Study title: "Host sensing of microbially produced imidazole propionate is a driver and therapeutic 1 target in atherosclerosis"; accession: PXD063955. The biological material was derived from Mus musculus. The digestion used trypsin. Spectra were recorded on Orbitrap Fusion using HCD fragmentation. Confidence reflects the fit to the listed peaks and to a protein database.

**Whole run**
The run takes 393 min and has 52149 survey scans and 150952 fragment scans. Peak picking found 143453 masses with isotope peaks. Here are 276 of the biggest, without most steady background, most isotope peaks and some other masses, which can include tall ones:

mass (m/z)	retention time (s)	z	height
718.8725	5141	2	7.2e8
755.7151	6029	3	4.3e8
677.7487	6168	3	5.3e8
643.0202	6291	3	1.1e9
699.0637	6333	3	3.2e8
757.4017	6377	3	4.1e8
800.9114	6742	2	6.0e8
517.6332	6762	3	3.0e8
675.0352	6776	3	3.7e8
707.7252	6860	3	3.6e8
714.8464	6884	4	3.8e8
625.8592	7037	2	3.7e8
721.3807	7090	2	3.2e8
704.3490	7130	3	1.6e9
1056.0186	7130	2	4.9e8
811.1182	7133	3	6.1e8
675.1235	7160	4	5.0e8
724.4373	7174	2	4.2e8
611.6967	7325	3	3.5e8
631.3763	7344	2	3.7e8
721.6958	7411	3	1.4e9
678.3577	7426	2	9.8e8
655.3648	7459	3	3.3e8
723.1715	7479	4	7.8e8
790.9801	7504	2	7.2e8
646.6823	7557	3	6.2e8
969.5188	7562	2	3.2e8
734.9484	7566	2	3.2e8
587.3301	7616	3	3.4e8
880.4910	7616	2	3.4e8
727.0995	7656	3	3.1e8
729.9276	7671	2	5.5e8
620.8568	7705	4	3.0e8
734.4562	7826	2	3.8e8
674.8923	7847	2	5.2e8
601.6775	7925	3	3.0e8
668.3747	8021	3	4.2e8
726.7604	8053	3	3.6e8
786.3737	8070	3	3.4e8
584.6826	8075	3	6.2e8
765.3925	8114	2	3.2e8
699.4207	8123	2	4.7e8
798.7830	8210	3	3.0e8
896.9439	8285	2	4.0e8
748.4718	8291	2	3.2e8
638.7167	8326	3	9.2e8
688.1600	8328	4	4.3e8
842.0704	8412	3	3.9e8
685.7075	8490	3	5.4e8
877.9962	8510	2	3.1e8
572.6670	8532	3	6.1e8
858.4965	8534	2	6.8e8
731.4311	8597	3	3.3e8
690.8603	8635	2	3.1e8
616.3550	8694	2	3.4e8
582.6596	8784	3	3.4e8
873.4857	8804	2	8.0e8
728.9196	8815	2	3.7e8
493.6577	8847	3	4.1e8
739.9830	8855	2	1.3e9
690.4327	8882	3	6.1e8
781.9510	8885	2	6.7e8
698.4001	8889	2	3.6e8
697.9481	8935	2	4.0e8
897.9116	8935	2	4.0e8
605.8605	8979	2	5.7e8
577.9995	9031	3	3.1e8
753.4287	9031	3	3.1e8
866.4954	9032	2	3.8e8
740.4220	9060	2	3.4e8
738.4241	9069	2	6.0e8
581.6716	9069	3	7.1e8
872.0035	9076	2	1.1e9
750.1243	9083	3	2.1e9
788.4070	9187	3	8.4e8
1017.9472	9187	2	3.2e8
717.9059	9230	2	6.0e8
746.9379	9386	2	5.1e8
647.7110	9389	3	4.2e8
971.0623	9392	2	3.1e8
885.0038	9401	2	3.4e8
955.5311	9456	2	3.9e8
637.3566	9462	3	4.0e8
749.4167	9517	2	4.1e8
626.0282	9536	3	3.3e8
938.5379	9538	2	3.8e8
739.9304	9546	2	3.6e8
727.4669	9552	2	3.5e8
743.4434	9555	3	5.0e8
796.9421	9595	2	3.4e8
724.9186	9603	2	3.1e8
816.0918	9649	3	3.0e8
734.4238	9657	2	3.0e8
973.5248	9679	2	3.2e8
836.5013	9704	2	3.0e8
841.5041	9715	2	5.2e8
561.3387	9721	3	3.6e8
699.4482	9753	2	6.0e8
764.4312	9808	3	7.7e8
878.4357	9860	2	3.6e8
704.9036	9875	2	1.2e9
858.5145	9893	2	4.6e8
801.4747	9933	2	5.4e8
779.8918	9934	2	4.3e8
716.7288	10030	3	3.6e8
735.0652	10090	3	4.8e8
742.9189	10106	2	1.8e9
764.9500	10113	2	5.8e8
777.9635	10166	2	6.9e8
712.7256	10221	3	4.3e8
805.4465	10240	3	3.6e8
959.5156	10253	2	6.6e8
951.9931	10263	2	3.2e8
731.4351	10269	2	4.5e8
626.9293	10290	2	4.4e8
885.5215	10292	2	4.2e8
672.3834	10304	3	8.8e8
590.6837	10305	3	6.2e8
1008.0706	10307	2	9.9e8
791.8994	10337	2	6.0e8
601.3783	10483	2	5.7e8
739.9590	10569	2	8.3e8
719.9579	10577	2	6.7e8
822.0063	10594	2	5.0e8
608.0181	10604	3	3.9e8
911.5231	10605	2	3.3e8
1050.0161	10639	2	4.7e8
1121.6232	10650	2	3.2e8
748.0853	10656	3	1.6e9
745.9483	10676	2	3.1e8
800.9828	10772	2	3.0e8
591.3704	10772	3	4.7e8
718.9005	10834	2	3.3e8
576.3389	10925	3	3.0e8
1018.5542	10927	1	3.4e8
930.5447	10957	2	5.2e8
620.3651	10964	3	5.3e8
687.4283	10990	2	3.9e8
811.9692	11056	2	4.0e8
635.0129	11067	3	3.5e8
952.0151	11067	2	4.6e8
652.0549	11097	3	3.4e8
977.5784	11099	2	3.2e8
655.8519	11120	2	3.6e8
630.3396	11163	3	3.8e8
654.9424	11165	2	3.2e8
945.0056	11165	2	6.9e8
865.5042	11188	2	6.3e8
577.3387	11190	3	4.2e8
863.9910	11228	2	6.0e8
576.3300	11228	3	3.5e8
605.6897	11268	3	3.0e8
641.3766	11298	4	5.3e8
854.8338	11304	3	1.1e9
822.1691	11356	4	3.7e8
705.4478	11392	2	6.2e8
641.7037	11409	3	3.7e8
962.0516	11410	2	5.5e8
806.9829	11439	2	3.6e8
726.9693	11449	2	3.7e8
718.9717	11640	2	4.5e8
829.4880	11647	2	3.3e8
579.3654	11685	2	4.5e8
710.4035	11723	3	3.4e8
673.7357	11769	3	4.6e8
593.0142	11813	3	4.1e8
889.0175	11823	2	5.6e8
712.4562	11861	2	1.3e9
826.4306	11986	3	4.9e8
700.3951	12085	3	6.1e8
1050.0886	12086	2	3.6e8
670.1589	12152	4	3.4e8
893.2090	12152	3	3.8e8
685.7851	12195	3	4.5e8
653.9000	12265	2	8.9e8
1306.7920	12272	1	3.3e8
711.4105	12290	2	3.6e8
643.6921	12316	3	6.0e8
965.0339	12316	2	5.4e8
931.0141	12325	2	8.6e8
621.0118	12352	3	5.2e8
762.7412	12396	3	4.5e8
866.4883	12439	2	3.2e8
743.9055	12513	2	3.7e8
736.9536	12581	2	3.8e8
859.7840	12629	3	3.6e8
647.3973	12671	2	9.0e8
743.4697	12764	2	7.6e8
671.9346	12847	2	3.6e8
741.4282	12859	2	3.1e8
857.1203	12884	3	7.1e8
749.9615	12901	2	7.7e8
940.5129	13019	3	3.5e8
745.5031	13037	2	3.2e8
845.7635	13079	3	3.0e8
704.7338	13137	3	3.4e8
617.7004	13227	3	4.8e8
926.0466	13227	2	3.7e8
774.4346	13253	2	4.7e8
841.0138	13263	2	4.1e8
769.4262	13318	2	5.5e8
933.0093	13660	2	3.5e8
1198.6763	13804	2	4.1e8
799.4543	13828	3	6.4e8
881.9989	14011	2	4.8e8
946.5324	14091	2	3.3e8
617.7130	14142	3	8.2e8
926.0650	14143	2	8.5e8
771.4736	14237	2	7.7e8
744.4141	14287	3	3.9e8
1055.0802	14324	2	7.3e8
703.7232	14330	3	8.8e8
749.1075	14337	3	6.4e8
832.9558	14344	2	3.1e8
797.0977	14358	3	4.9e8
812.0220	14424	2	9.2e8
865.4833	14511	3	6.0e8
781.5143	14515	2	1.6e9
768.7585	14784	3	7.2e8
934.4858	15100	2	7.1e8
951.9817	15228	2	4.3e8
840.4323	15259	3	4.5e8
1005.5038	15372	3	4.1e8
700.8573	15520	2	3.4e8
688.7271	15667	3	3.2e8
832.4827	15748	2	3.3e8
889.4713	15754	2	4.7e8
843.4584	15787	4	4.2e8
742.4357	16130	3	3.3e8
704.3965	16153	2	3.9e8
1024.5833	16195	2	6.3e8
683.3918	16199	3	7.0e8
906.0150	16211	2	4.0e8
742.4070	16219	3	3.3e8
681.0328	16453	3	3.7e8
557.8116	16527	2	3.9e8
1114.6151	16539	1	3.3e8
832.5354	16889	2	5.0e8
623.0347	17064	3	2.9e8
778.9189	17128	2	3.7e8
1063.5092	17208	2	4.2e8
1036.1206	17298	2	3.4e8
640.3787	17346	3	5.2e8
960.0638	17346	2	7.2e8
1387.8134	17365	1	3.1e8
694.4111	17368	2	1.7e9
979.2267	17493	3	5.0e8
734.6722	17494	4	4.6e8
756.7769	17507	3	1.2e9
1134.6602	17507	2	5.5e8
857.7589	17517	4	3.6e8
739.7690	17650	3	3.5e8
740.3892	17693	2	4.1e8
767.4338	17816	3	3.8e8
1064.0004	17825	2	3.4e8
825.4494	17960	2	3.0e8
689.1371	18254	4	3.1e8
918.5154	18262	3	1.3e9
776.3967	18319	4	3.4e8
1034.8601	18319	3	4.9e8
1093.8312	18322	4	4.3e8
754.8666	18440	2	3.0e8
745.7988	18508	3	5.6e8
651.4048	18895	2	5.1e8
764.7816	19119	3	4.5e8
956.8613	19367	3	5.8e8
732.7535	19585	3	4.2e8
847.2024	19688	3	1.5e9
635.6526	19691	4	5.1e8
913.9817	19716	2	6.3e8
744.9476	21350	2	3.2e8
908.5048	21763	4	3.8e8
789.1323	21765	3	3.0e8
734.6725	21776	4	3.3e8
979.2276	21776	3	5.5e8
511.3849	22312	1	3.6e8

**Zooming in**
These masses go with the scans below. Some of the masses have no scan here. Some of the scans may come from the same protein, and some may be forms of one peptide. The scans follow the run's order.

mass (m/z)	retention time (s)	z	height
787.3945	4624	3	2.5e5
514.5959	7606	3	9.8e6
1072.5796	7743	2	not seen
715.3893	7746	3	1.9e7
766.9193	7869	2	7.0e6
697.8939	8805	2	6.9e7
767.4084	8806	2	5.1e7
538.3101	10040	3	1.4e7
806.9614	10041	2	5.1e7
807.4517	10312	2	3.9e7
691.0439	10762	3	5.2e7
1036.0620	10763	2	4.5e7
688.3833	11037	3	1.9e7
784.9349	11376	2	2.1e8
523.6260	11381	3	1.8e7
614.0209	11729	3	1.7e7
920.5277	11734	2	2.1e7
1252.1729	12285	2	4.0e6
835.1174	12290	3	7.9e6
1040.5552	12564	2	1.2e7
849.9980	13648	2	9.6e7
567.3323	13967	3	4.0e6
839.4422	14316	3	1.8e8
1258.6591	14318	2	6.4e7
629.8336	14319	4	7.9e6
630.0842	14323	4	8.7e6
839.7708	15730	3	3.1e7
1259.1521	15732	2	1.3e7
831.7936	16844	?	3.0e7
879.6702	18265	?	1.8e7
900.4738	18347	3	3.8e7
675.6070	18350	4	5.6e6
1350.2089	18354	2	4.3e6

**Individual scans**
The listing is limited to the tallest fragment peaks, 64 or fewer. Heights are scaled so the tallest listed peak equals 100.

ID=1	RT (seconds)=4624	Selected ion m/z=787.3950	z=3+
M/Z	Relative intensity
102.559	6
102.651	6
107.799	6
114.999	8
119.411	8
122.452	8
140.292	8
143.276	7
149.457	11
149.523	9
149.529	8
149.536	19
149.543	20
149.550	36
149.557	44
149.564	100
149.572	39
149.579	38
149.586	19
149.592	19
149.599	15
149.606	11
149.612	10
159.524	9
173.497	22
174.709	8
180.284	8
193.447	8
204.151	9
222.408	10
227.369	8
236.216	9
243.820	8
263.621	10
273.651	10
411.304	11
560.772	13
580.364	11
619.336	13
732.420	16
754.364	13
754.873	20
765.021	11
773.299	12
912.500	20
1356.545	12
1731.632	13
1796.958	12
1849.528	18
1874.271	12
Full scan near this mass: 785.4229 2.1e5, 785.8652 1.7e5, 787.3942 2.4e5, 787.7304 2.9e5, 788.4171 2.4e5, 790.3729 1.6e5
Interpreted peaks:
580.364: y2 +EK[+304.2071]
912.500: y6
619.336: b4
732.420: b5 +L
Candidates:
#1 [+304.2071]-ADAGLNNC[+57.0215]EGAAGSTSEK[+304.2071] | toss-up, 60%

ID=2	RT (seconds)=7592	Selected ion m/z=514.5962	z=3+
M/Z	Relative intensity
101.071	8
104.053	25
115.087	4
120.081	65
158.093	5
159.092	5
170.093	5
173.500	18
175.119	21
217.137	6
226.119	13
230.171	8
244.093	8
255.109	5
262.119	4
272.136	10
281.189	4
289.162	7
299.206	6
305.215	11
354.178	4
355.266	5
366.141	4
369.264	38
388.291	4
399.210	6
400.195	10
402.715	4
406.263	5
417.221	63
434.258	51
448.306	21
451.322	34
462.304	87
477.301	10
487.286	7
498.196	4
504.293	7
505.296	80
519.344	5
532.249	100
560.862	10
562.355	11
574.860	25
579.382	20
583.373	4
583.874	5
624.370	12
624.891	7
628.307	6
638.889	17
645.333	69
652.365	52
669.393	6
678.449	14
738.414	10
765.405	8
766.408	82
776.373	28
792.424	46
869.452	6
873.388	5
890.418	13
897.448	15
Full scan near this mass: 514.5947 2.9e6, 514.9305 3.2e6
Interpreted peaks:
175.119: y1 +R
289.162: y2 +N
417.221: y3 +Q
532.249: y4 +D
645.333: y5 +I
776.373: y6 +M
890.418: y7 +N
434.258: b1 +[+304.2071]-E
505.296: b2 +A
652.365: b3 +F
766.408: b4 +N
897.448: b5 +M
158.093: y1-NH3
272.136: y2-NH3
399.210: y3-H2O
400.195: y3-NH3
628.307: y5-NH3
873.388: y7-NH3
487.286: b2-H2O
406.263: a1
477.301: a2
624.370: a3
738.414: a4
869.452: a5
244.093: internal DQ
262.119: internal FN
101.071: imm. Q
104.053: imm. M
120.081: imm. F
305.215: whole tag
Candidates:
#1 [+304.2071]-EAFNMIDQNR | near certain, 99%

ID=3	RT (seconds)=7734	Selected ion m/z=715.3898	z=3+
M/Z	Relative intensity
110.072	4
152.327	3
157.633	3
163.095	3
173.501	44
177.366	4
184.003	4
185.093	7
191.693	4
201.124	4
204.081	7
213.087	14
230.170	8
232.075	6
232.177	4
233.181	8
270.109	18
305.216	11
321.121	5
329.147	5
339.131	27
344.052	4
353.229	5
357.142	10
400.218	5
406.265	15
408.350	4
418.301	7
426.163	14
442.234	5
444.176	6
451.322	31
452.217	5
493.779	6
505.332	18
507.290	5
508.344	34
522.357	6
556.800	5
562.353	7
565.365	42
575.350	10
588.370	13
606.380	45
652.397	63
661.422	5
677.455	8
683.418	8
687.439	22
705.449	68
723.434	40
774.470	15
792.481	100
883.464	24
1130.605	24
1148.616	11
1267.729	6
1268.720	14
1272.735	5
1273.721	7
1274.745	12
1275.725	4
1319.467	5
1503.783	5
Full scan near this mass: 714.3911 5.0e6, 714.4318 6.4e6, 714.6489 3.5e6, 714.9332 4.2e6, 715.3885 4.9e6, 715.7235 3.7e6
Interpreted peaks:
451.322: y1 +K[+304.2071]
508.344: y2 +G
565.365: y3 +G
652.397: y4 +S
723.434: y5 +A
883.464: y6 +C[+57.0215]
442.234: y6²⁺
406.265: b1 +[+304.2071]-T
505.332: b2 +V
606.380: b3 +T
705.449: b4 +V
792.481: b5 +S
1148.616: b9
588.370: b3-H2O
687.439: b4-H2O
774.470: b5-H2O
1130.605: b9-H2O
677.455: a4
185.093: internal SP
201.124: internal VT
204.081: internal C[+57.0215]A-CO
213.087: internal PD
232.075: internal C[+57.0215]A
270.109: internal PDG
357.142: internal SPDG
305.216: whole tag
Candidates:
#1 [+304.2071]-TVTVSPDGSLC[+57.0215]ASGGK[+304.2071] | near certain, 99%

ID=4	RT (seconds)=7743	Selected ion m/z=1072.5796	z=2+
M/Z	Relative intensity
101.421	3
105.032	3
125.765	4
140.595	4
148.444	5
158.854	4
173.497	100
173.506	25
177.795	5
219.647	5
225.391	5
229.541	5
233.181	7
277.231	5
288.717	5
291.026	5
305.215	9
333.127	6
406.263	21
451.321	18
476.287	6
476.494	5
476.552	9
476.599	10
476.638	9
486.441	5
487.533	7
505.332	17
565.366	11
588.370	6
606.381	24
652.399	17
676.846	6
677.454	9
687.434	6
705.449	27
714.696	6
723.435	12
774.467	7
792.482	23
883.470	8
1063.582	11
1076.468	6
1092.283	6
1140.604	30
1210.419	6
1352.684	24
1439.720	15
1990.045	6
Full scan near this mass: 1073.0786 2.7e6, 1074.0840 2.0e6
Same neutral mass as scan 3, at another charge and at about the same time. Recurring here: that scan's b3, b4, b5, y1, y3, y4, y5 and y6.
Interpreted peaks:
451.321: y1 +K[+304.2071]
565.366: y3 +GG
652.399: y4 +S
723.435: y5 +A
883.470: y6 +C[+57.0215]
1140.604: y9 +GSL
1352.684: y11 +PD
676.846: y11²⁺
1439.720: y12 +S
406.263: b1 +[+304.2071]-T
505.332: b2 +V
606.381: b3 +T
705.449: b4 +V
792.482: b5 +S
588.370: b3-H2O
687.434: b4-H2O
774.467: b5-H2O
677.454: a4
1063.582: p-H2O²⁺
305.215: whole tag
Candidates:
#1 [+304.2071]-TVTVSPDGSLC[+57.0215]ASGGK[+304.2071] | near certain, 99%

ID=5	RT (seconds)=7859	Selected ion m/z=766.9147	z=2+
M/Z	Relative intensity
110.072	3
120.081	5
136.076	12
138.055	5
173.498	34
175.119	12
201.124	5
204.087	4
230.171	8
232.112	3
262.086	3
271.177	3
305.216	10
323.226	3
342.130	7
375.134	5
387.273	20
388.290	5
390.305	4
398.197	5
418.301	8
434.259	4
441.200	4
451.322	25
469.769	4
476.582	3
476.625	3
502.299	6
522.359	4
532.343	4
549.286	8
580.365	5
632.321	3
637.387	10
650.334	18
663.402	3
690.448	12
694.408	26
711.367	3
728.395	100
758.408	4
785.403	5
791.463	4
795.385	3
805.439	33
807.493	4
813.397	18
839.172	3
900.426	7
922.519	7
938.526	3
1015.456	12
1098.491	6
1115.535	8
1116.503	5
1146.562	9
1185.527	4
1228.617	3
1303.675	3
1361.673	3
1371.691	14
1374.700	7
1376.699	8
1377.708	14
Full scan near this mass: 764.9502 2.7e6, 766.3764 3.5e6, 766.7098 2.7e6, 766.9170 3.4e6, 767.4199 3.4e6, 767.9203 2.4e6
Interpreted peaks:
175.119: y1 +R
387.273: y3 +VI
502.299: y4 +D
728.395: y6 +PE
1115.535: y10
418.301: b1 +[+304.2071]-L
532.343: b2 +N
805.439: b5 +GTD
1146.562: b8 +PED
271.177: y2-NH3
711.367: y6-NH3
390.305: a1
758.408: p-NH3²⁺
342.130: internal DPE
441.200: internal PEDV
305.216: whole tag
Candidates:
#1 [+304.2071]-LNGTDPEDVIR | near certain, 99%
Another precursor seems to contribute: [+304.2071]-EDTYSDTC[+57.0215]VDLGGEK[+304.2071] (3+), giving y1 451.322, b2 549.286, y2 580.365, y3 637.387, b3 650.334, y4 694.408, y5 807.493, b4 813.397, b5 900.426, y6 922.519, b6 1015.456, b7 1116.503

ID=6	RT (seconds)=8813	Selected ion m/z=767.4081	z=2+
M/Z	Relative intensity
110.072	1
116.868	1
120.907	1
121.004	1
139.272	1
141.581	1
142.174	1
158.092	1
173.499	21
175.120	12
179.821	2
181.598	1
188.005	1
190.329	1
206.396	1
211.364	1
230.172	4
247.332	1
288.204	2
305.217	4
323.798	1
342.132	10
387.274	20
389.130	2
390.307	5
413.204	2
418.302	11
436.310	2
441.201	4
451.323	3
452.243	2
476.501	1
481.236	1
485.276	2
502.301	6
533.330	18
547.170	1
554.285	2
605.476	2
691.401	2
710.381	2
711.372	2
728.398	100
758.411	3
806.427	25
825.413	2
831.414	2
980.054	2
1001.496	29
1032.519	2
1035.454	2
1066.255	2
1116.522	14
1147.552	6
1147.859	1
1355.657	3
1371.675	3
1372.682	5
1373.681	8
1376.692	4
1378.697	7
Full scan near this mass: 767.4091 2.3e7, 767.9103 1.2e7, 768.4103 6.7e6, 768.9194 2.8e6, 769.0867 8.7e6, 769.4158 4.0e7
Compared with scan 5, this peptide measures about 0.99 Da heavier. Shared peaks include that scan's b1, y1, y3, y4 and y6. Moved by the same mass: that scan's b2 to 533.330, b5 to 806.427, b8 to 1147.552, y10 to 1116.522.
Interpreted peaks:
175.120: y1 +R
288.204: y2 +I
387.274: y3 +V
502.301: y4 +D
728.398: y6 +PE
1001.496: y9 +GTD
1116.522: y10 +N[+0.9840]
418.302: b1 +[+304.2071]-L
533.330: b2 +N[+0.9840]
691.401: b4 +GT
806.427: b5 +D
1032.519: b7 +PE
1147.552: b8 +D
158.092: y1-NH3
485.276: y4-NH3
710.381: y6-H2O
711.372: y6-NH3
825.413: y7-H2O
390.307: a1
758.411: p-H2O²⁺
342.132: internal DPE
389.130: internal N[+0.9840]GTD
441.201: internal PEDV
554.285: internal PEDVI
305.217: whole tag
Candidates:
#1 [+304.2071]-LN[+0.9840]GTDPEDVIR | near certain, 99%

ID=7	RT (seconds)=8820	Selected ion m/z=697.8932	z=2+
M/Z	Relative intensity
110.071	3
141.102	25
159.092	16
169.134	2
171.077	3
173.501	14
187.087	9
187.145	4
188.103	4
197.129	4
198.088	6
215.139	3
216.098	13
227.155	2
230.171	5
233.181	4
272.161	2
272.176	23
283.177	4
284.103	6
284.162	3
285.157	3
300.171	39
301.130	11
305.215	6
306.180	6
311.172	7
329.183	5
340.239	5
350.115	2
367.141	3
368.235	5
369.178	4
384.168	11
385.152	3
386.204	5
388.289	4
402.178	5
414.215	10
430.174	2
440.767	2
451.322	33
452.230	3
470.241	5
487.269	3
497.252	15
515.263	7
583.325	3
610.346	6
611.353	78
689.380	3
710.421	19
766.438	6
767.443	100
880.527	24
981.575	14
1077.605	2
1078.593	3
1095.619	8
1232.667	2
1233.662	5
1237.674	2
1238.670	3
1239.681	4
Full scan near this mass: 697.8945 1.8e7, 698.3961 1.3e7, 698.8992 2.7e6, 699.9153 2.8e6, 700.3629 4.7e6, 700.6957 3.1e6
Interpreted peaks:
451.322: y1 +K[+304.2071]
611.353: y2 +C[+57.0215]
710.421: y3 +V
767.443: y4 +G
880.527: y5 +L
440.767: y5²⁺
981.575: y6 +T
1095.619: y7 +N
300.171: b2 +LW
414.215: b3 +N
515.263: b4 +T
1077.605: y7-H2O
1078.593: y7-NH3
497.252: b4-H2O
272.176: a2
487.269: a4
689.380: p-NH3²⁺
187.145: internal TL-CO
188.103: internal NT-CO
197.129: internal TL-H2O
198.088: internal NT-H2O
215.139: internal TL
216.098: internal NT
272.161: internal TLG
301.130: internal WN
311.172: internal NTL-H2O
329.183: internal NTL
384.168: internal WNT-H2O
386.204: internal NTLG
402.178: internal WNT
159.092: imm. W
305.215: whole tag
Candidates:
#1 LWNTLGVC[+57.0215]K[+304.2071] | near certain, 99%

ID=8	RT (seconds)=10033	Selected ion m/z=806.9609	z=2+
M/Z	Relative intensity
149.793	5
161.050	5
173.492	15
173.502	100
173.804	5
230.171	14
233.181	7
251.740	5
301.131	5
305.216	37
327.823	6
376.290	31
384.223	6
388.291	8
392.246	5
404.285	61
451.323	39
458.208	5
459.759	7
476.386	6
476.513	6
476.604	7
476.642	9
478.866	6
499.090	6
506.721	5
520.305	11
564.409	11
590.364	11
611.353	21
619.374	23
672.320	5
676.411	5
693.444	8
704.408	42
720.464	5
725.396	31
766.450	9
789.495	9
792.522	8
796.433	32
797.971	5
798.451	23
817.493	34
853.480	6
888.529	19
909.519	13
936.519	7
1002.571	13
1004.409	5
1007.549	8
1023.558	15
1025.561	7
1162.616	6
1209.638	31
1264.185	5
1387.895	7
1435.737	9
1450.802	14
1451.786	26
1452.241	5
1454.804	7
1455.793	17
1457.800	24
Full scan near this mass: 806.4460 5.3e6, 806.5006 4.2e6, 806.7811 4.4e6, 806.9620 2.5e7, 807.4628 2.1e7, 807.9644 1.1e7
Interpreted peaks:
451.323: y1 +K[+304.2071]
611.353: y2 +C[+57.0215]
725.396: y3 +N
796.433: y4 +A
909.519: y5 +L
1023.558: y6 +N
1209.638: y7 +W
404.285: b1 +[+304.2071]-V
590.364: b2 +W
704.408: b3 +N
817.493: b4 +L
888.529: b5 +A
1002.571: b6 +N
376.290: a1
676.411: a3
789.495: a4
798.451: p-NH3²⁺
301.131: internal WN
305.216: whole tag
Candidates:
#1 [+304.2071]-VWNLANC[+57.0215]K[+304.2071] | near certain, 99%

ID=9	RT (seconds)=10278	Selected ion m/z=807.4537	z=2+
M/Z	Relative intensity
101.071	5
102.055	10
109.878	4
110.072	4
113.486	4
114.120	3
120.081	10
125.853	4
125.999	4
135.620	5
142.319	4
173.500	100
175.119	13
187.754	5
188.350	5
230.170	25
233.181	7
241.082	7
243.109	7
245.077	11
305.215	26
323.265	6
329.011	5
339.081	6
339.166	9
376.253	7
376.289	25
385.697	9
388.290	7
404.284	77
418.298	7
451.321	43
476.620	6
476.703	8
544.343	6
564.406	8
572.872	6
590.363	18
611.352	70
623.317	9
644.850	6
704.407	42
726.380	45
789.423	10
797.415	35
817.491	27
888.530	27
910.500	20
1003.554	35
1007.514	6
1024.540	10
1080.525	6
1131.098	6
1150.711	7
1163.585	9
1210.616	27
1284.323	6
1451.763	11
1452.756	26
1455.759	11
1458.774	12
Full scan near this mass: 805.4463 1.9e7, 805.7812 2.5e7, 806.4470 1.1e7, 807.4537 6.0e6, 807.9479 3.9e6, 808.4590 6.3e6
Relative to scan 8, this peptide measures about 0.99 Da heavier. The peaks in common include scan 8's b1, b2, b3, b4, b5, y1 and y2. Shifted by that mass: scan 8's b6 to 1003.554, y3 to 726.380, y4 to 797.415, y5 to 910.500, y6 to 1024.540.
Interpreted peaks:
451.321: y1 +K[+304.2071]
611.352: y2 +C[+57.0215]
726.380: y3 +N[+0.9840]
797.415: y4 +A
910.500: y5 +L
1024.540: y6 +N
1210.616: y7 +W
404.284: b1 +[+304.2071]-V
590.363: b2 +W
704.407: b3 +N
817.491: b4 +L
888.530: b5 +A
1003.554: b6 +N[+0.9840]
1163.585: b7 +C[+57.0215]
1007.514: y6-NH3
376.289: a1
305.215: whole tag
Candidates:
#1 [+304.2071]-VWNLAN[+0.9840]C[+57.0215]K[+304.2071] | near certain, 99%

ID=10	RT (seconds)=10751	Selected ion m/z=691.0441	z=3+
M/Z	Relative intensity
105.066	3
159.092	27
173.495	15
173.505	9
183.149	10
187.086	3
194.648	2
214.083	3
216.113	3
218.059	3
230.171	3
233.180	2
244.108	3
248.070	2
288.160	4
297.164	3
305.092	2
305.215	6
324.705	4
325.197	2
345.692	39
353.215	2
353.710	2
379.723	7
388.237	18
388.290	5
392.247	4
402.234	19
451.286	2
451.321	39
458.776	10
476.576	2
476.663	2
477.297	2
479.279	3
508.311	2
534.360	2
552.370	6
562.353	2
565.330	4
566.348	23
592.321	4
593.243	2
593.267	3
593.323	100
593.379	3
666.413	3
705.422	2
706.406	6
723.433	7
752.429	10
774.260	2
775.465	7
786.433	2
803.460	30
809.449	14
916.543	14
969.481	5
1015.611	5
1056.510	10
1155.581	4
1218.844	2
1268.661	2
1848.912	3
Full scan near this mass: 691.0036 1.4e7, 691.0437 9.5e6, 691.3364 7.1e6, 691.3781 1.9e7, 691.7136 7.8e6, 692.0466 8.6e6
Interpreted peaks:
451.321: y1 +K[+304.2071]
566.348: y2 +D
752.429: y3 +W
809.449: y4 +G
969.481: y5 +C[+57.0215]
1056.510: y6 +S
1155.581: y7 +V
1268.661: y8 +I
392.247: b1 +[+304.2071]-S
479.279: b2 +S
593.323: b3 +N
803.460: b5 +PI
916.543: b6 +I
1015.611: b7 +V
786.433: b5-NH3
451.286: a2
565.330: a3
775.465: a5
216.113: internal GW-CO
218.059: internal C[+57.0215]G
244.108: internal GW
248.070: internal SC[+57.0215]
305.092: internal SC[+57.0215]G
159.092: imm. W
305.215: whole tag
Candidates:
#1 [+304.2071]-SSNPIIVSC[+57.0215]GWDK[+304.2071] | near certain, 99%

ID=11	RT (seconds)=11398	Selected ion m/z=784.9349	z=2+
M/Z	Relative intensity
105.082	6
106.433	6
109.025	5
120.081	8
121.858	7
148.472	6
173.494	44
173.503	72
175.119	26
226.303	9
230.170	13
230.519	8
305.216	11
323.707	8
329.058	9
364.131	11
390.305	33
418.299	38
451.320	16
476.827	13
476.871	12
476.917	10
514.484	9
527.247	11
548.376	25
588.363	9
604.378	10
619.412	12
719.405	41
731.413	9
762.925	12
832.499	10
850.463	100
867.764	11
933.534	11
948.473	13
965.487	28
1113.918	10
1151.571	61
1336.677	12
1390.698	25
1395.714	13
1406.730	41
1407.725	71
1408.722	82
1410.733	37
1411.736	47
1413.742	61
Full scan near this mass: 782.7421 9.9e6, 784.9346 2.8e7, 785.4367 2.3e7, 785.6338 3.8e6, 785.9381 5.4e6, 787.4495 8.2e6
Interpreted peaks:
175.119: y1 +R
850.463: y8
965.487: y9 +D
1151.571: y10 +W
418.299: b1 +[+304.2071]-L
604.378: b2 +W
719.405: b3 +D
933.534: b5 +LT
390.305: a1
305.216: whole tag
Candidates:
#1 [+304.2071]-LWDLTTGTTTR | near certain, 99%

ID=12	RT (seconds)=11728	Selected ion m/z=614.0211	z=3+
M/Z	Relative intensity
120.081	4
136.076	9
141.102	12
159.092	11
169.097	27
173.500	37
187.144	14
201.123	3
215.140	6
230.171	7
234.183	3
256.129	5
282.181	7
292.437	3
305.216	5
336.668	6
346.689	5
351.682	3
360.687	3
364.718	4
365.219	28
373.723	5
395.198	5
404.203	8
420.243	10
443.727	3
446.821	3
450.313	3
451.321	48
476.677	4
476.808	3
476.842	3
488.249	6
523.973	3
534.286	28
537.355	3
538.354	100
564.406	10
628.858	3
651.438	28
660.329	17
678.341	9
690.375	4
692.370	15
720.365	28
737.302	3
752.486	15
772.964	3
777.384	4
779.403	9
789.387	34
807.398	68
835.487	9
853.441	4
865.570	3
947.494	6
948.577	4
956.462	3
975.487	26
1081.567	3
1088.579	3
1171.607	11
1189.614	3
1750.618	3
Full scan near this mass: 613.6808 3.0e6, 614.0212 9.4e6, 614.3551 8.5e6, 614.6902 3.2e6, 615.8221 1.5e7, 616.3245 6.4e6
Interpreted peaks:
451.321: y1 +K[+304.2071]
538.354: y2 +S
651.438: y3 +I
752.486: y4 +T
865.570: y5 +L
420.243: b1 +[+304.2071]-D
534.286: b2 +N
720.365: b3 +W
807.398: b4 +S
975.487: b6 +PA
1088.579: b7 +L
1189.614: b8 +T
789.387: b4-H2O
1171.607: b8-H2O
692.370: a3
779.403: a4
947.494: a6
141.102: internal PA-CO
169.097: internal PA
187.144: internal LT-CO
201.123: internal IS
215.140: internal LT
256.129: internal SPA
282.181: internal PAL
159.092: imm. W
305.216: whole tag
Candidates:
#1 [+304.2071]-DNWSPALTISK[+304.2071] | near certain, 99%

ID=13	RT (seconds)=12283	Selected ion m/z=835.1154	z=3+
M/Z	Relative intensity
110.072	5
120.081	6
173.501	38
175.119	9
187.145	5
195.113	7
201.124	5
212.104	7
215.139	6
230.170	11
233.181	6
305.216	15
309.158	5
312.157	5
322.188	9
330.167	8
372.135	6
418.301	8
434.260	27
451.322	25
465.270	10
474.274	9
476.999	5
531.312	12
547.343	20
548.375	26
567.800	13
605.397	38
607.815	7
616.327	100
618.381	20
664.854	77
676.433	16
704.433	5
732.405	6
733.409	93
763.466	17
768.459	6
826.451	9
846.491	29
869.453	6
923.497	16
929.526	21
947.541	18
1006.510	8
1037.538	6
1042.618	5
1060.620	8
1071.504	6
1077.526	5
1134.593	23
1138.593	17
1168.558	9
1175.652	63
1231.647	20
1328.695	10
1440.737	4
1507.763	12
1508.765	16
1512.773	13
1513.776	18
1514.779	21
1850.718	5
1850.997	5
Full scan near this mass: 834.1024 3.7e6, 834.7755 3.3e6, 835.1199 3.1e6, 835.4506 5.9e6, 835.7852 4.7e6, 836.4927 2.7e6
Interpreted peaks:
451.322: y1 +K[+304.2071]
548.375: y2 +P
605.397: y3 +G
676.433: y4 +A
763.466: y5 +S
923.497: y6 +C[+57.0215]
1037.538: y7 +N
1134.593: y8 +P
567.800: y8²⁺
1231.647: y9 +P
616.327: y9²⁺
1328.695: y10 +P
664.854: y10²⁺
434.260: b1 +[+304.2071]-E
547.343: b2 +L
618.381: b3 +A
733.409: b4 +D
846.491: b5 +I
947.541: b6 +T
1060.620: b7 +L
1175.652: b8 +D
607.815: y9-NH3²⁺
929.526: b6-H2O
1042.618: b7-H2O
187.145: internal IT-CO
195.113: internal PP
212.104: internal PN
215.139: internal IT
309.158: internal PPN
312.157: internal DIT-H2O
330.167: internal DIT
372.135: internal PNC[+57.0215]
305.216: whole tag
Candidates:
#1 [+304.2071]-ELADITLDPPPNC[+57.0215]SAGPK[+304.2071] | near certain, 99%

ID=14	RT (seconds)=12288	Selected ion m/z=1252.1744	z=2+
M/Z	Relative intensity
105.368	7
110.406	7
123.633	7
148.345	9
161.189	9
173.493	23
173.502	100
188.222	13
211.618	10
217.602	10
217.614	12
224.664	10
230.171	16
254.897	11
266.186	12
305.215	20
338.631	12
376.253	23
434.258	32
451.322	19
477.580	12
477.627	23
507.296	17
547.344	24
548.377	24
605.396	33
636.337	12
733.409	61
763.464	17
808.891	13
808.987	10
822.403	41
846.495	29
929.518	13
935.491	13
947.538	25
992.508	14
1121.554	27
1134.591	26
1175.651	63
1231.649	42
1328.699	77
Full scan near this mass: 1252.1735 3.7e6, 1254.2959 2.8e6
Same neutral mass as scan 13, in a different charge state and at about the same time. The peaks in common include scan 13's b8, y1, y2, y3, y5, y8, y9 and y10.
Interpreted peaks:
451.322: y1 +K[+304.2071]
548.377: y2 +P
605.396: y3 +G
763.464: y5 +SA
1134.591: y8 +PNC[+57.0215]
1231.649: y9 +P
1328.699: y10 +P
434.258: b1 +[+304.2071]-E
547.344: b2 +L
733.409: b4 +AD
846.495: b5 +I
947.538: b6 +T
1175.651: b8 +LD
305.215: whole tag
Candidates:
#1 [+304.2071]-ELADITLDPPPNC[+57.0215]SAGPK[+304.2071] | near certain, 99%

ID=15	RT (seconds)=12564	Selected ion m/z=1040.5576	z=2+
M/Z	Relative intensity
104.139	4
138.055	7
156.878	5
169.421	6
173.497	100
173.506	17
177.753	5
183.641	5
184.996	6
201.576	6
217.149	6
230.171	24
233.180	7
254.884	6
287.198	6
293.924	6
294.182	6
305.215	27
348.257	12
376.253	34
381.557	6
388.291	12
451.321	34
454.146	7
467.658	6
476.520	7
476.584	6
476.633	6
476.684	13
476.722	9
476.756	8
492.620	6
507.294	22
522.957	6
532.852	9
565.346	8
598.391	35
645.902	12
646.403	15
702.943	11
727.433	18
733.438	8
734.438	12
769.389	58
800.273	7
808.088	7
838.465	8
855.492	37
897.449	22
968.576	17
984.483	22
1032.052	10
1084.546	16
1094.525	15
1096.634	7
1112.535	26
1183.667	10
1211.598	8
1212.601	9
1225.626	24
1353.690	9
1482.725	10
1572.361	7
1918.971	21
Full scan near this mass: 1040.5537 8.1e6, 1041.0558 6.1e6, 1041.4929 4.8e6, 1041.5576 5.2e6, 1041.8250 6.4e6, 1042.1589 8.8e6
Interpreted peaks:
451.321: y1 +K[+304.2071]
598.391: y2 +F
727.433: y3 +E
855.492: y4 +Q
968.576: y5 +I
1096.634: y6 +Q
1183.667: y7 +S
376.253: b1 +[+304.2071]-A
507.294: b2 +M
769.389: b4 +FD
897.449: b5 +Q
984.483: b6 +S
1112.535: b7 +Q
1225.626: b8 +I
1353.690: b9 +Q
1482.725: b10 +E
838.465: y4-NH3
1094.525: b7-H2O
348.257: a1
1084.546: a7
1032.052: p-NH3²⁺
305.215: whole tag
Candidates:
#1 [+304.2071]-AMFDQSQIQEFK[+304.2071] | near certain, 99%

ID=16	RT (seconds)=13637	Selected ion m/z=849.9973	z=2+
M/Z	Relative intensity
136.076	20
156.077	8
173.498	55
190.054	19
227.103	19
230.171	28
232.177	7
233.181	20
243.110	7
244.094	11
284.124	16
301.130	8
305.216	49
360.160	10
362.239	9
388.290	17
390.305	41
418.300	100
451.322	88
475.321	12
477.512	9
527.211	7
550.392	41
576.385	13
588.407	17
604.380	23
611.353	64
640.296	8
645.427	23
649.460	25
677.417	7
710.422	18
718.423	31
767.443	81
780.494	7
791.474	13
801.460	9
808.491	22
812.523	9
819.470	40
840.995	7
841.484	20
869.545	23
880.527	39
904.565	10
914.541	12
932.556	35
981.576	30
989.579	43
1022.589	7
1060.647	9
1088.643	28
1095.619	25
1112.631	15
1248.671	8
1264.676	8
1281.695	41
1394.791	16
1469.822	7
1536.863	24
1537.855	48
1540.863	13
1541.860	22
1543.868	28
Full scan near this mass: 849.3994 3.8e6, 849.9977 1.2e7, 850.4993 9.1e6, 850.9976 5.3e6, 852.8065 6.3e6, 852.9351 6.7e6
Against scan 7, the neutral mass is about 304.21 Da heavier. Shared peaks include that scan's y1, y2, y3, y4, y5, y6 and y7. Moved by the same mass: that scan's b2 to 604.380, b3 to 718.423, b4 to 819.470.
Interpreted peaks:
451.322: y1 +K[+304.2071]
611.353: y2 +C[+57.0215]
710.422: y3 +V
767.443: y4 +G
880.527: y5 +L
981.576: y6 +T
1095.619: y7 +N
1281.695: y8 +W
418.300: b1 +[+304.2071]-L
604.380: b2 +W
718.423: b3 +N
819.470: b4 +T
932.556: b5 +L
989.579: b6 +G
1088.643: b7 +V
1248.671: b8 +C[+57.0215]
1264.676: y8-NH3
801.460: b4-H2O
914.541: b5-H2O
390.305: a1
576.385: a2
791.474: a4
904.565: a5
1060.647: a7
840.995: p-H2O²⁺
841.484: p-NH3²⁺
301.130: internal WN
305.216: whole tag
Candidates:
#1 [+304.2071]-LWNTLGVC[+57.0215]K[+304.2071] | near certain, 99%

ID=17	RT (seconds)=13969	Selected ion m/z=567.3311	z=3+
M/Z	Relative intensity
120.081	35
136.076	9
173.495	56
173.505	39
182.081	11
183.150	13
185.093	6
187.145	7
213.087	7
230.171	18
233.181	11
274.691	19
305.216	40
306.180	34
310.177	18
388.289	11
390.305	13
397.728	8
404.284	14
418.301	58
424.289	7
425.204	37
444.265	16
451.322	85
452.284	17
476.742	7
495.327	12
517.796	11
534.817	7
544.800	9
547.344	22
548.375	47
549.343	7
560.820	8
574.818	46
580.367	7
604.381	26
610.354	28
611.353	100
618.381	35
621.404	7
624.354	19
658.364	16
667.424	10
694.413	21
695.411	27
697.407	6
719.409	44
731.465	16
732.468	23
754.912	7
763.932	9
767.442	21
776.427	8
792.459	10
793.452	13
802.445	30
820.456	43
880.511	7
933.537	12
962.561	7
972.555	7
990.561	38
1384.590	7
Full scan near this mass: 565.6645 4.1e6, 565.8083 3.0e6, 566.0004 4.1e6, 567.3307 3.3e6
Compared with scan 16, this peptide measures about 0.99 Da heavier. The peaks in common include scan 16's b1, b2, y1, y2 and y4. Shifted by that mass: scan 16's b3 to 719.409, b4 to 820.456, b5 to 933.537, b6 to 990.561.
Interpreted peaks:
451.322: y1 +K[+304.2071]
611.353: y2 +C[+57.0215]
306.180: y2²⁺
767.442: y4 +GV
418.301: b1 +[+304.2071]-L
604.381: b2 +W
719.409: b3 +N[+0.9840]
820.456: b4 +T
933.537: b5 +L
990.561: b6 +G
802.445: b4-H2O
972.555: b6-H2O
390.305: a1
792.459: a4
962.561: a6
305.216: whole tag
Candidates:
#1 [+304.2071]-LWN[+0.9840]TLGVC[+57.0215]K[+304.2071] | near certain, 99%

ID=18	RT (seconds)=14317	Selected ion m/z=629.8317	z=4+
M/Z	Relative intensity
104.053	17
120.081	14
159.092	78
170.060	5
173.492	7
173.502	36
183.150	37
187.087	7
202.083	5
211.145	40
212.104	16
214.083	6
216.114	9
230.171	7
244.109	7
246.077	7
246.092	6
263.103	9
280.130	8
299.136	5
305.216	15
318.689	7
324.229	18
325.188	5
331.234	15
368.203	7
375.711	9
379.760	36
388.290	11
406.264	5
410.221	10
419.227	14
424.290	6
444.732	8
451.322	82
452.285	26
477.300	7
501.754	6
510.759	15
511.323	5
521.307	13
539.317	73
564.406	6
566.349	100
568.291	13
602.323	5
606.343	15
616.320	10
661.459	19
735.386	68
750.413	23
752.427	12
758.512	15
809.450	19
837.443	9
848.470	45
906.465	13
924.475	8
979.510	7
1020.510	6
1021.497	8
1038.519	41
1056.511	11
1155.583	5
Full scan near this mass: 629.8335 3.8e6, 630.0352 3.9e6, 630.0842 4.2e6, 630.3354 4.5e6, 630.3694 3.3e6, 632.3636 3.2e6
Relative to scan 10, the neutral mass is about 445.19 Da heavier. Shared peaks include scan 10's y1, y2, y3, y4, y6 and y7. Moved by the same mass: scan 10's b1 to 837.443 (b5 here), b2 to 924.475 (b6 here), b3 to 1038.519 (b7 here).
Interpreted peaks:
451.322: y1 +K[+304.2071]
566.349: y2 +D
752.427: y3 +W
809.450: y4 +G
1056.511: y6 +SC[+57.0215]
1155.583: y7 +V
452.285: b1 +[+304.2071]-F
539.317: b2 +S
750.413: b4 +PN
837.443: b5 +S
924.475: b6 +S
1038.519: b7 +N
368.203: y3-NH3²⁺
521.307: b2-H2O
906.465: b6-H2O
1020.510: b7-H2O
1021.497: b7-NH3
424.290: a1
511.323: a2
183.150: internal PI-CO
202.083: internal NS
211.145: internal PI
212.104: internal PN
216.114: internal GW-CO
244.109: internal GW
299.136: internal SPN
324.229: internal PII
325.188: internal NPI
120.081: imm. F
159.092: imm. W
305.216: whole tag
Candidates:
#1 [+304.2071]-FSPNSSNPIIVSC[+57.0215]GWDK[+304.2071] | near certain, 99%

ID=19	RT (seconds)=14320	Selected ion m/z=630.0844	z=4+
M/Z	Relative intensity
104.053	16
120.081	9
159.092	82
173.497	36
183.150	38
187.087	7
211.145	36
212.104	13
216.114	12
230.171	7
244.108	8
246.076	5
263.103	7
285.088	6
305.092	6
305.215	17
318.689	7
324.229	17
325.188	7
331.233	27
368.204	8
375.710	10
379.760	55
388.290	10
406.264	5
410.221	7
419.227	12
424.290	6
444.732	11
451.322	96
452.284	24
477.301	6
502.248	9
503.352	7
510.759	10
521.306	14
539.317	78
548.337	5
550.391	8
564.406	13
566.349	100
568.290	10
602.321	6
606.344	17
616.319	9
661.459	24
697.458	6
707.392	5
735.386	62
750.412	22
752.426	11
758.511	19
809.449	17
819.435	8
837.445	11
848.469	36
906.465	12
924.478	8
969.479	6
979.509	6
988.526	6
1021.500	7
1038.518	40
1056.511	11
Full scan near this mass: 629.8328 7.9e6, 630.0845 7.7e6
Interpreted peaks:
451.322: y1 +K[+304.2071]
566.349: y2 +D
752.426: y3 +W
809.449: y4 +G
969.479: y5 +C[+57.0215]
1056.511: y6 +S
452.284: b1 +[+304.2071]-F
539.317: b2 +S
750.412: b4 +PN
837.445: b5 +S
924.478: b6 +S
1038.518: b7 +N
548.337: y2-H2O
368.204: y3-NH3²⁺
521.306: b2-H2O
819.435: b5-H2O
906.465: b6-H2O
1021.500: b7-NH3
424.290: a1
183.150: internal PI-CO
211.145: internal PI
212.104: internal PN
216.114: internal GW-CO
244.108: internal GW
305.092: internal SC[+57.0215]G
324.229: internal PII
325.188: internal NPI
120.081: imm. F
159.092: imm. W
305.215: whole tag
Candidates:
#1 [+304.2071]-FSPNSSNPIIVSC[+57.0215]GWDK[+304.2071] as its M+1 isotope | near certain, 99%

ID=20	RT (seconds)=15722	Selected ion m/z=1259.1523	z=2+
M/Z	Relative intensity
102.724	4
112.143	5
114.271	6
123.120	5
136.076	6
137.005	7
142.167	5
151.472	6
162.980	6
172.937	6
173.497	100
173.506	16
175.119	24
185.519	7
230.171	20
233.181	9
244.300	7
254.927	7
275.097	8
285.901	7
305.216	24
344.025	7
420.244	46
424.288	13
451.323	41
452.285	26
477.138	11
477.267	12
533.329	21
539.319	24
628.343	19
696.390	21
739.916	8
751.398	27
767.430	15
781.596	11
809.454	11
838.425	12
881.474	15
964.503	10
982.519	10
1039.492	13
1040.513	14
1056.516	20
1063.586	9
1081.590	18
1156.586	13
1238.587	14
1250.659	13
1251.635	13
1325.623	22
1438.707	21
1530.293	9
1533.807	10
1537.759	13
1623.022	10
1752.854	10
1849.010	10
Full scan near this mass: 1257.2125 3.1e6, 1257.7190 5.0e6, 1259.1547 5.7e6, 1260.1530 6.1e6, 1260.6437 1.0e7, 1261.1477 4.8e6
Against scan 18, the neutral mass is about 0.99 Da heavier. Recurring here: scan 18's b1, b2, y1, y4 and y6. Moved by the same mass: scan 18's b4 to 751.398, b5 to 838.425.
Interpreted peaks:
451.323: y1 +K[+304.2071]
809.454: y4 +GWD
1056.516: y6 +SC[+57.0215]
739.916: y10²⁺
452.285: b1 +[+304.2071]-F
539.319: b2 +S
751.398: b4 +PN[+0.9840]
838.425: b5 +S
1251.635: y8-NH3
424.288: a1
1250.659: p-NH3²⁺
305.216: whole tag
Candidates:
#1 [+304.2071]-FSPN[+0.9840]SSNPIIVSC[+57.0215]GWDK[+304.2071] | near certain, 98%

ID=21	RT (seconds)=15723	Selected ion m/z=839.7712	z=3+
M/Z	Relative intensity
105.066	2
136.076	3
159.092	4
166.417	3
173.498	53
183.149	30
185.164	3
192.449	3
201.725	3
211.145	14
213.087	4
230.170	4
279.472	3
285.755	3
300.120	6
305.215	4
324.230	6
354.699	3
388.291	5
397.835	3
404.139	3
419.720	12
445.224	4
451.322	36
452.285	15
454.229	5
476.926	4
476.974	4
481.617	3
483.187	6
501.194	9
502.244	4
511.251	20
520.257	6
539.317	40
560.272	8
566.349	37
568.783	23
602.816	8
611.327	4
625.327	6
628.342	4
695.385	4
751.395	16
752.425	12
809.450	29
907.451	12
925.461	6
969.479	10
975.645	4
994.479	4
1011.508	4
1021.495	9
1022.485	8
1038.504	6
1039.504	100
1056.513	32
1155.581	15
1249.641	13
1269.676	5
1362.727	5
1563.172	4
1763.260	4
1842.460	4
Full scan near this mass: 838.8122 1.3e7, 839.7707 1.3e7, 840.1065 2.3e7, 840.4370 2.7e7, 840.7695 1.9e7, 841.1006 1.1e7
Same neutral mass as scan 20, in a different charge state and at about the same time. The peaks in common include scan 20's b1, b2, b4, y1, y4 and y6.
Interpreted peaks:
451.322: y1 +K[+304.2071]
566.349: y2 +D
752.425: y3 +W
809.450: y4 +G
969.479: y5 +C[+57.0215]
1056.513: y6 +S
1155.581: y7 +V
452.285: b1 +[+304.2071]-F
539.317: b2 +S
751.395: b4 +PN[+0.9840]
925.461: b6 +SS
1039.504: b7 +N
1249.641: b9 +PI
1362.727: b10 +I
1038.504: y6-H2O
907.451: b6-H2O
1021.495: b7-H2O
1022.485: b7-NH3
1011.508: a7
183.149: internal PI-CO
211.145: internal PI
213.087: internal PN[+0.9840]
300.120: internal SPN[+0.9840]
324.230: internal PII
404.139: internal C[+57.0215]GW
501.194: internal PN[+0.9840]SSN
159.092: imm. W
305.215: whole tag
Candidates:
#1 [+304.2071]-FSPN[+0.9840]SSNPIIVSC[+57.0215]GWDK[+304.2071] | very likely, 95%

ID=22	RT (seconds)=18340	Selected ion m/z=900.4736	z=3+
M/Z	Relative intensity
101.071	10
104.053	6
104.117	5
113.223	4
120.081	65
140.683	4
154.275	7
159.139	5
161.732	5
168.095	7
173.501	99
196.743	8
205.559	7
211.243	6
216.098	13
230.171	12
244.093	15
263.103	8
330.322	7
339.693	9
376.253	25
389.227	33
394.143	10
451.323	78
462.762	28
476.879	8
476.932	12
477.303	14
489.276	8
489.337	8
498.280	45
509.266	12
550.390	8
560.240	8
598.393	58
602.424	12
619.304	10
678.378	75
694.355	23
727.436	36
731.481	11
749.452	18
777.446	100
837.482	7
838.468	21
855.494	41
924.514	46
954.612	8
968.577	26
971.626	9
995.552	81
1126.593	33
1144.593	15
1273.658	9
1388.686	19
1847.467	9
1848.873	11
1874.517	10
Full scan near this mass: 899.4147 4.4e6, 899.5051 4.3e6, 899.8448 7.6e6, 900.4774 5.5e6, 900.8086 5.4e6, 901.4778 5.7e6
Against scan 15, this peptide measures about 619.30 Da heavier. The peaks in common include that scan's b1, y1, y2, y3, y4 and y5. Moved by the same mass: scan 15's b2 to 1126.593 (b8 here), b4 to 1388.686 (b10 here).
Interpreted peaks:
451.323: y1 +K[+304.2071]
598.393: y2 +F
727.436: y3 +E
855.494: y4 +Q
968.577: y5 +I
376.253: b1 +[+304.2071]-A
477.303: b2 +T
678.378: b4 +SN
777.446: b5 +V
924.514: b6 +F
995.552: b7 +A
1126.593: b8 +M
1273.658: b9 +F
1388.686: b10 +D
837.482: y4-H2O
838.468: y4-NH3
749.452: a5
216.098: internal QS
244.093: internal DQ
263.103: internal FD
394.143: internal MFD
101.071: imm. Q
104.053: imm. M
120.081: imm. F
Candidates:
#1 [+304.2071]-ATSNVFAMFDQSQIQEFK[+304.2071] | near certain, 99%

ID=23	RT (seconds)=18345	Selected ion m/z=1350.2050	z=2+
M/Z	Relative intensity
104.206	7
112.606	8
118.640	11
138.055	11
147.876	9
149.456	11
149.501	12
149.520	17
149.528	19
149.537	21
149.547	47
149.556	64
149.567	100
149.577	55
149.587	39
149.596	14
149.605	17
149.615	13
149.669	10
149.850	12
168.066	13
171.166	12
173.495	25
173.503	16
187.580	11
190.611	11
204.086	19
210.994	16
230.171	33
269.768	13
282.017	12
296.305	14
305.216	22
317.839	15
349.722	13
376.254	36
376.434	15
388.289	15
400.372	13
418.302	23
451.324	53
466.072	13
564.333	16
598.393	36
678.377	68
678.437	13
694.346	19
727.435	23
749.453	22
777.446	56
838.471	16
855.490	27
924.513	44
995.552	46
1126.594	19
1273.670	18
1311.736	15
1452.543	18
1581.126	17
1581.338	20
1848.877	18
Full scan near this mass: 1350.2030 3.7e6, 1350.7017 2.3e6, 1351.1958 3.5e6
The same neutral mass as scan 22, at another charge and at about the same time. The peaks in common include that scan's b6, b7, b8, b9, y1, y2, y3 and y4.
Interpreted peaks:
451.324: y1 +K[+304.2071]
598.393: y2 +F
727.435: y3 +E
855.490: y4 +Q
1311.736: y8
376.254: b1 +[+304.2071]-A
564.333: b3 +TS
678.377: b4 +N
777.446: b5 +V
924.513: b6 +F
995.552: b7 +A
1126.594: b8 +M
1273.670: b9 +F
838.471: y4-NH3
749.453: a5
305.216: whole tag
Candidates:
#1 [+304.2071]-ATSNVFAMFDQSQIQEFK[+304.2071] | near certain, 99%

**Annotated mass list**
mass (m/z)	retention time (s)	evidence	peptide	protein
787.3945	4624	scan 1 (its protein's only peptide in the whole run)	[+304.2071]-ADAGLNNC[+57.0215]EGAAGSTSEK[+304.2071] (uncertain)	Zfand5, if the peptide is right (rests on one peptide)
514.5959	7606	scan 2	[+304.2071]-EAFNMIDQNR	Myl12b (or a close relative)
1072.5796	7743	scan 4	[+304.2071]-TVTVSPDGSLC[+57.0215]ASGGK[+304.2071]	Rack1
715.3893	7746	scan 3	[+304.2071]-TVTVSPDGSLC[+57.0215]ASGGK[+304.2071]	Rack1
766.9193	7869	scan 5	[+304.2071]-LNGTDPEDVIR	Myl12b (or a close relative)
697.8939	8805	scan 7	LWNTLGVC[+57.0215]K[+304.2071]	Rack1
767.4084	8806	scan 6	[+304.2071]-LN[+0.9840]GTDPEDVIR	Myl12b (or a close relative)
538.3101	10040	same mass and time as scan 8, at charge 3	[+304.2071]-VWNLANC[+57.0215]K[+304.2071]	Rack1
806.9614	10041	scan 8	[+304.2071]-VWNLANC[+57.0215]K[+304.2071]	Rack1
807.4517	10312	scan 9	[+304.2071]-VWNLAN[+0.9840]C[+57.0215]K[+304.2071]	Rack1
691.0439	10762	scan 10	[+304.2071]-SSNPIIVSC[+57.0215]GWDK[+304.2071]	Rack1
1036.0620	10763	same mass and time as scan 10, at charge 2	[+304.2071]-SSNPIIVSC[+57.0215]GWDK[+304.2071]	Rack1
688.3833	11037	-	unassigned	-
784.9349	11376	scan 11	[+304.2071]-LWDLTTGTTTR	Rack1
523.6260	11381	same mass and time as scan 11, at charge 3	[+304.2071]-LWDLTTGTTTR	Rack1
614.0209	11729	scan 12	[+304.2071]-DNWSPALTISK[+304.2071]	Ube2e1 (or a close relative)
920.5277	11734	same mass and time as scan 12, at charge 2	[+304.2071]-DNWSPALTISK[+304.2071]	Ube2e1 (or a close relative)
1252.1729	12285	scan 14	[+304.2071]-ELADITLDPPPNC[+57.0215]SAGPK[+304.2071]	Ube2e1
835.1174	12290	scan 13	[+304.2071]-ELADITLDPPPNC[+57.0215]SAGPK[+304.2071]	Ube2e1
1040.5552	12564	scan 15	[+304.2071]-AMFDQSQIQEFK[+304.2071]	Myl12b (or a close relative)
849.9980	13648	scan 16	[+304.2071]-LWNTLGVC[+57.0215]K[+304.2071]	Rack1
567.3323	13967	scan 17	[+304.2071]-LWN[+0.9840]TLGVC[+57.0215]K[+304.2071]	Rack1
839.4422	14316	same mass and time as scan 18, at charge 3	[+304.2071]-FSPNSSNPIIVSC[+57.0215]GWDK[+304.2071]	Rack1
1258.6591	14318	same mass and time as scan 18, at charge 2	[+304.2071]-FSPNSSNPIIVSC[+57.0215]GWDK[+304.2071]	Rack1
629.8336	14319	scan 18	[+304.2071]-FSPNSSNPIIVSC[+57.0215]GWDK[+304.2071]	Rack1
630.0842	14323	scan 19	[+304.2071]-FSPNSSNPIIVSC[+57.0215]GWDK[+304.2071] as its M+1 isotope	Rack1
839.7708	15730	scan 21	[+304.2071]-FSPN[+0.9840]SSNPIIVSC[+57.0215]GWDK[+304.2071]	Rack1
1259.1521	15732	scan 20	[+304.2071]-FSPN[+0.9840]SSNPIIVSC[+57.0215]GWDK[+304.2071]	Rack1
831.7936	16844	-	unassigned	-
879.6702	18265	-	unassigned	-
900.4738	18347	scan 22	[+304.2071]-ATSNVFAMFDQSQIQEFK[+304.2071]	Myl12b (or a close relative)
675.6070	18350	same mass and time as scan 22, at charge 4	[+304.2071]-ATSNVFAMFDQSQIQEFK[+304.2071]	Myl12b (or a close relative)
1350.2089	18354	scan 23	[+304.2071]-ATSNVFAMFDQSQIQEFK[+304.2071]	Myl12b (or a close relative)

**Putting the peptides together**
- Scans 2, 5, 6, 15, 22 and 23: 4 peptides of Myosin regulatory light chain 12B (Myl12b, Q3THE2). These scans cover residues 18-45 and 94-104 of its 172 residues. Each could also come from a close relative.
- Scans 3, 4, 7, 8, 9, 10, 11, 16, 17, 18, 19, 20 and 21: 6 peptides of Small ribosomal subunit protein RACK1 (Rack1, P68040). These scans cover residues 89-99, 131-139, 156-172, 176-183 and 197-212 of its 317 residues.
- Scans 12, 13 and 14: 2 peptides of Ubiquitin-conjugating enzyme E2 E1 (Ube2e1, P52482). These scans cover residues 55-72 and 137-147 of its 193 residues. 1 of the peptides could also come from a close relative.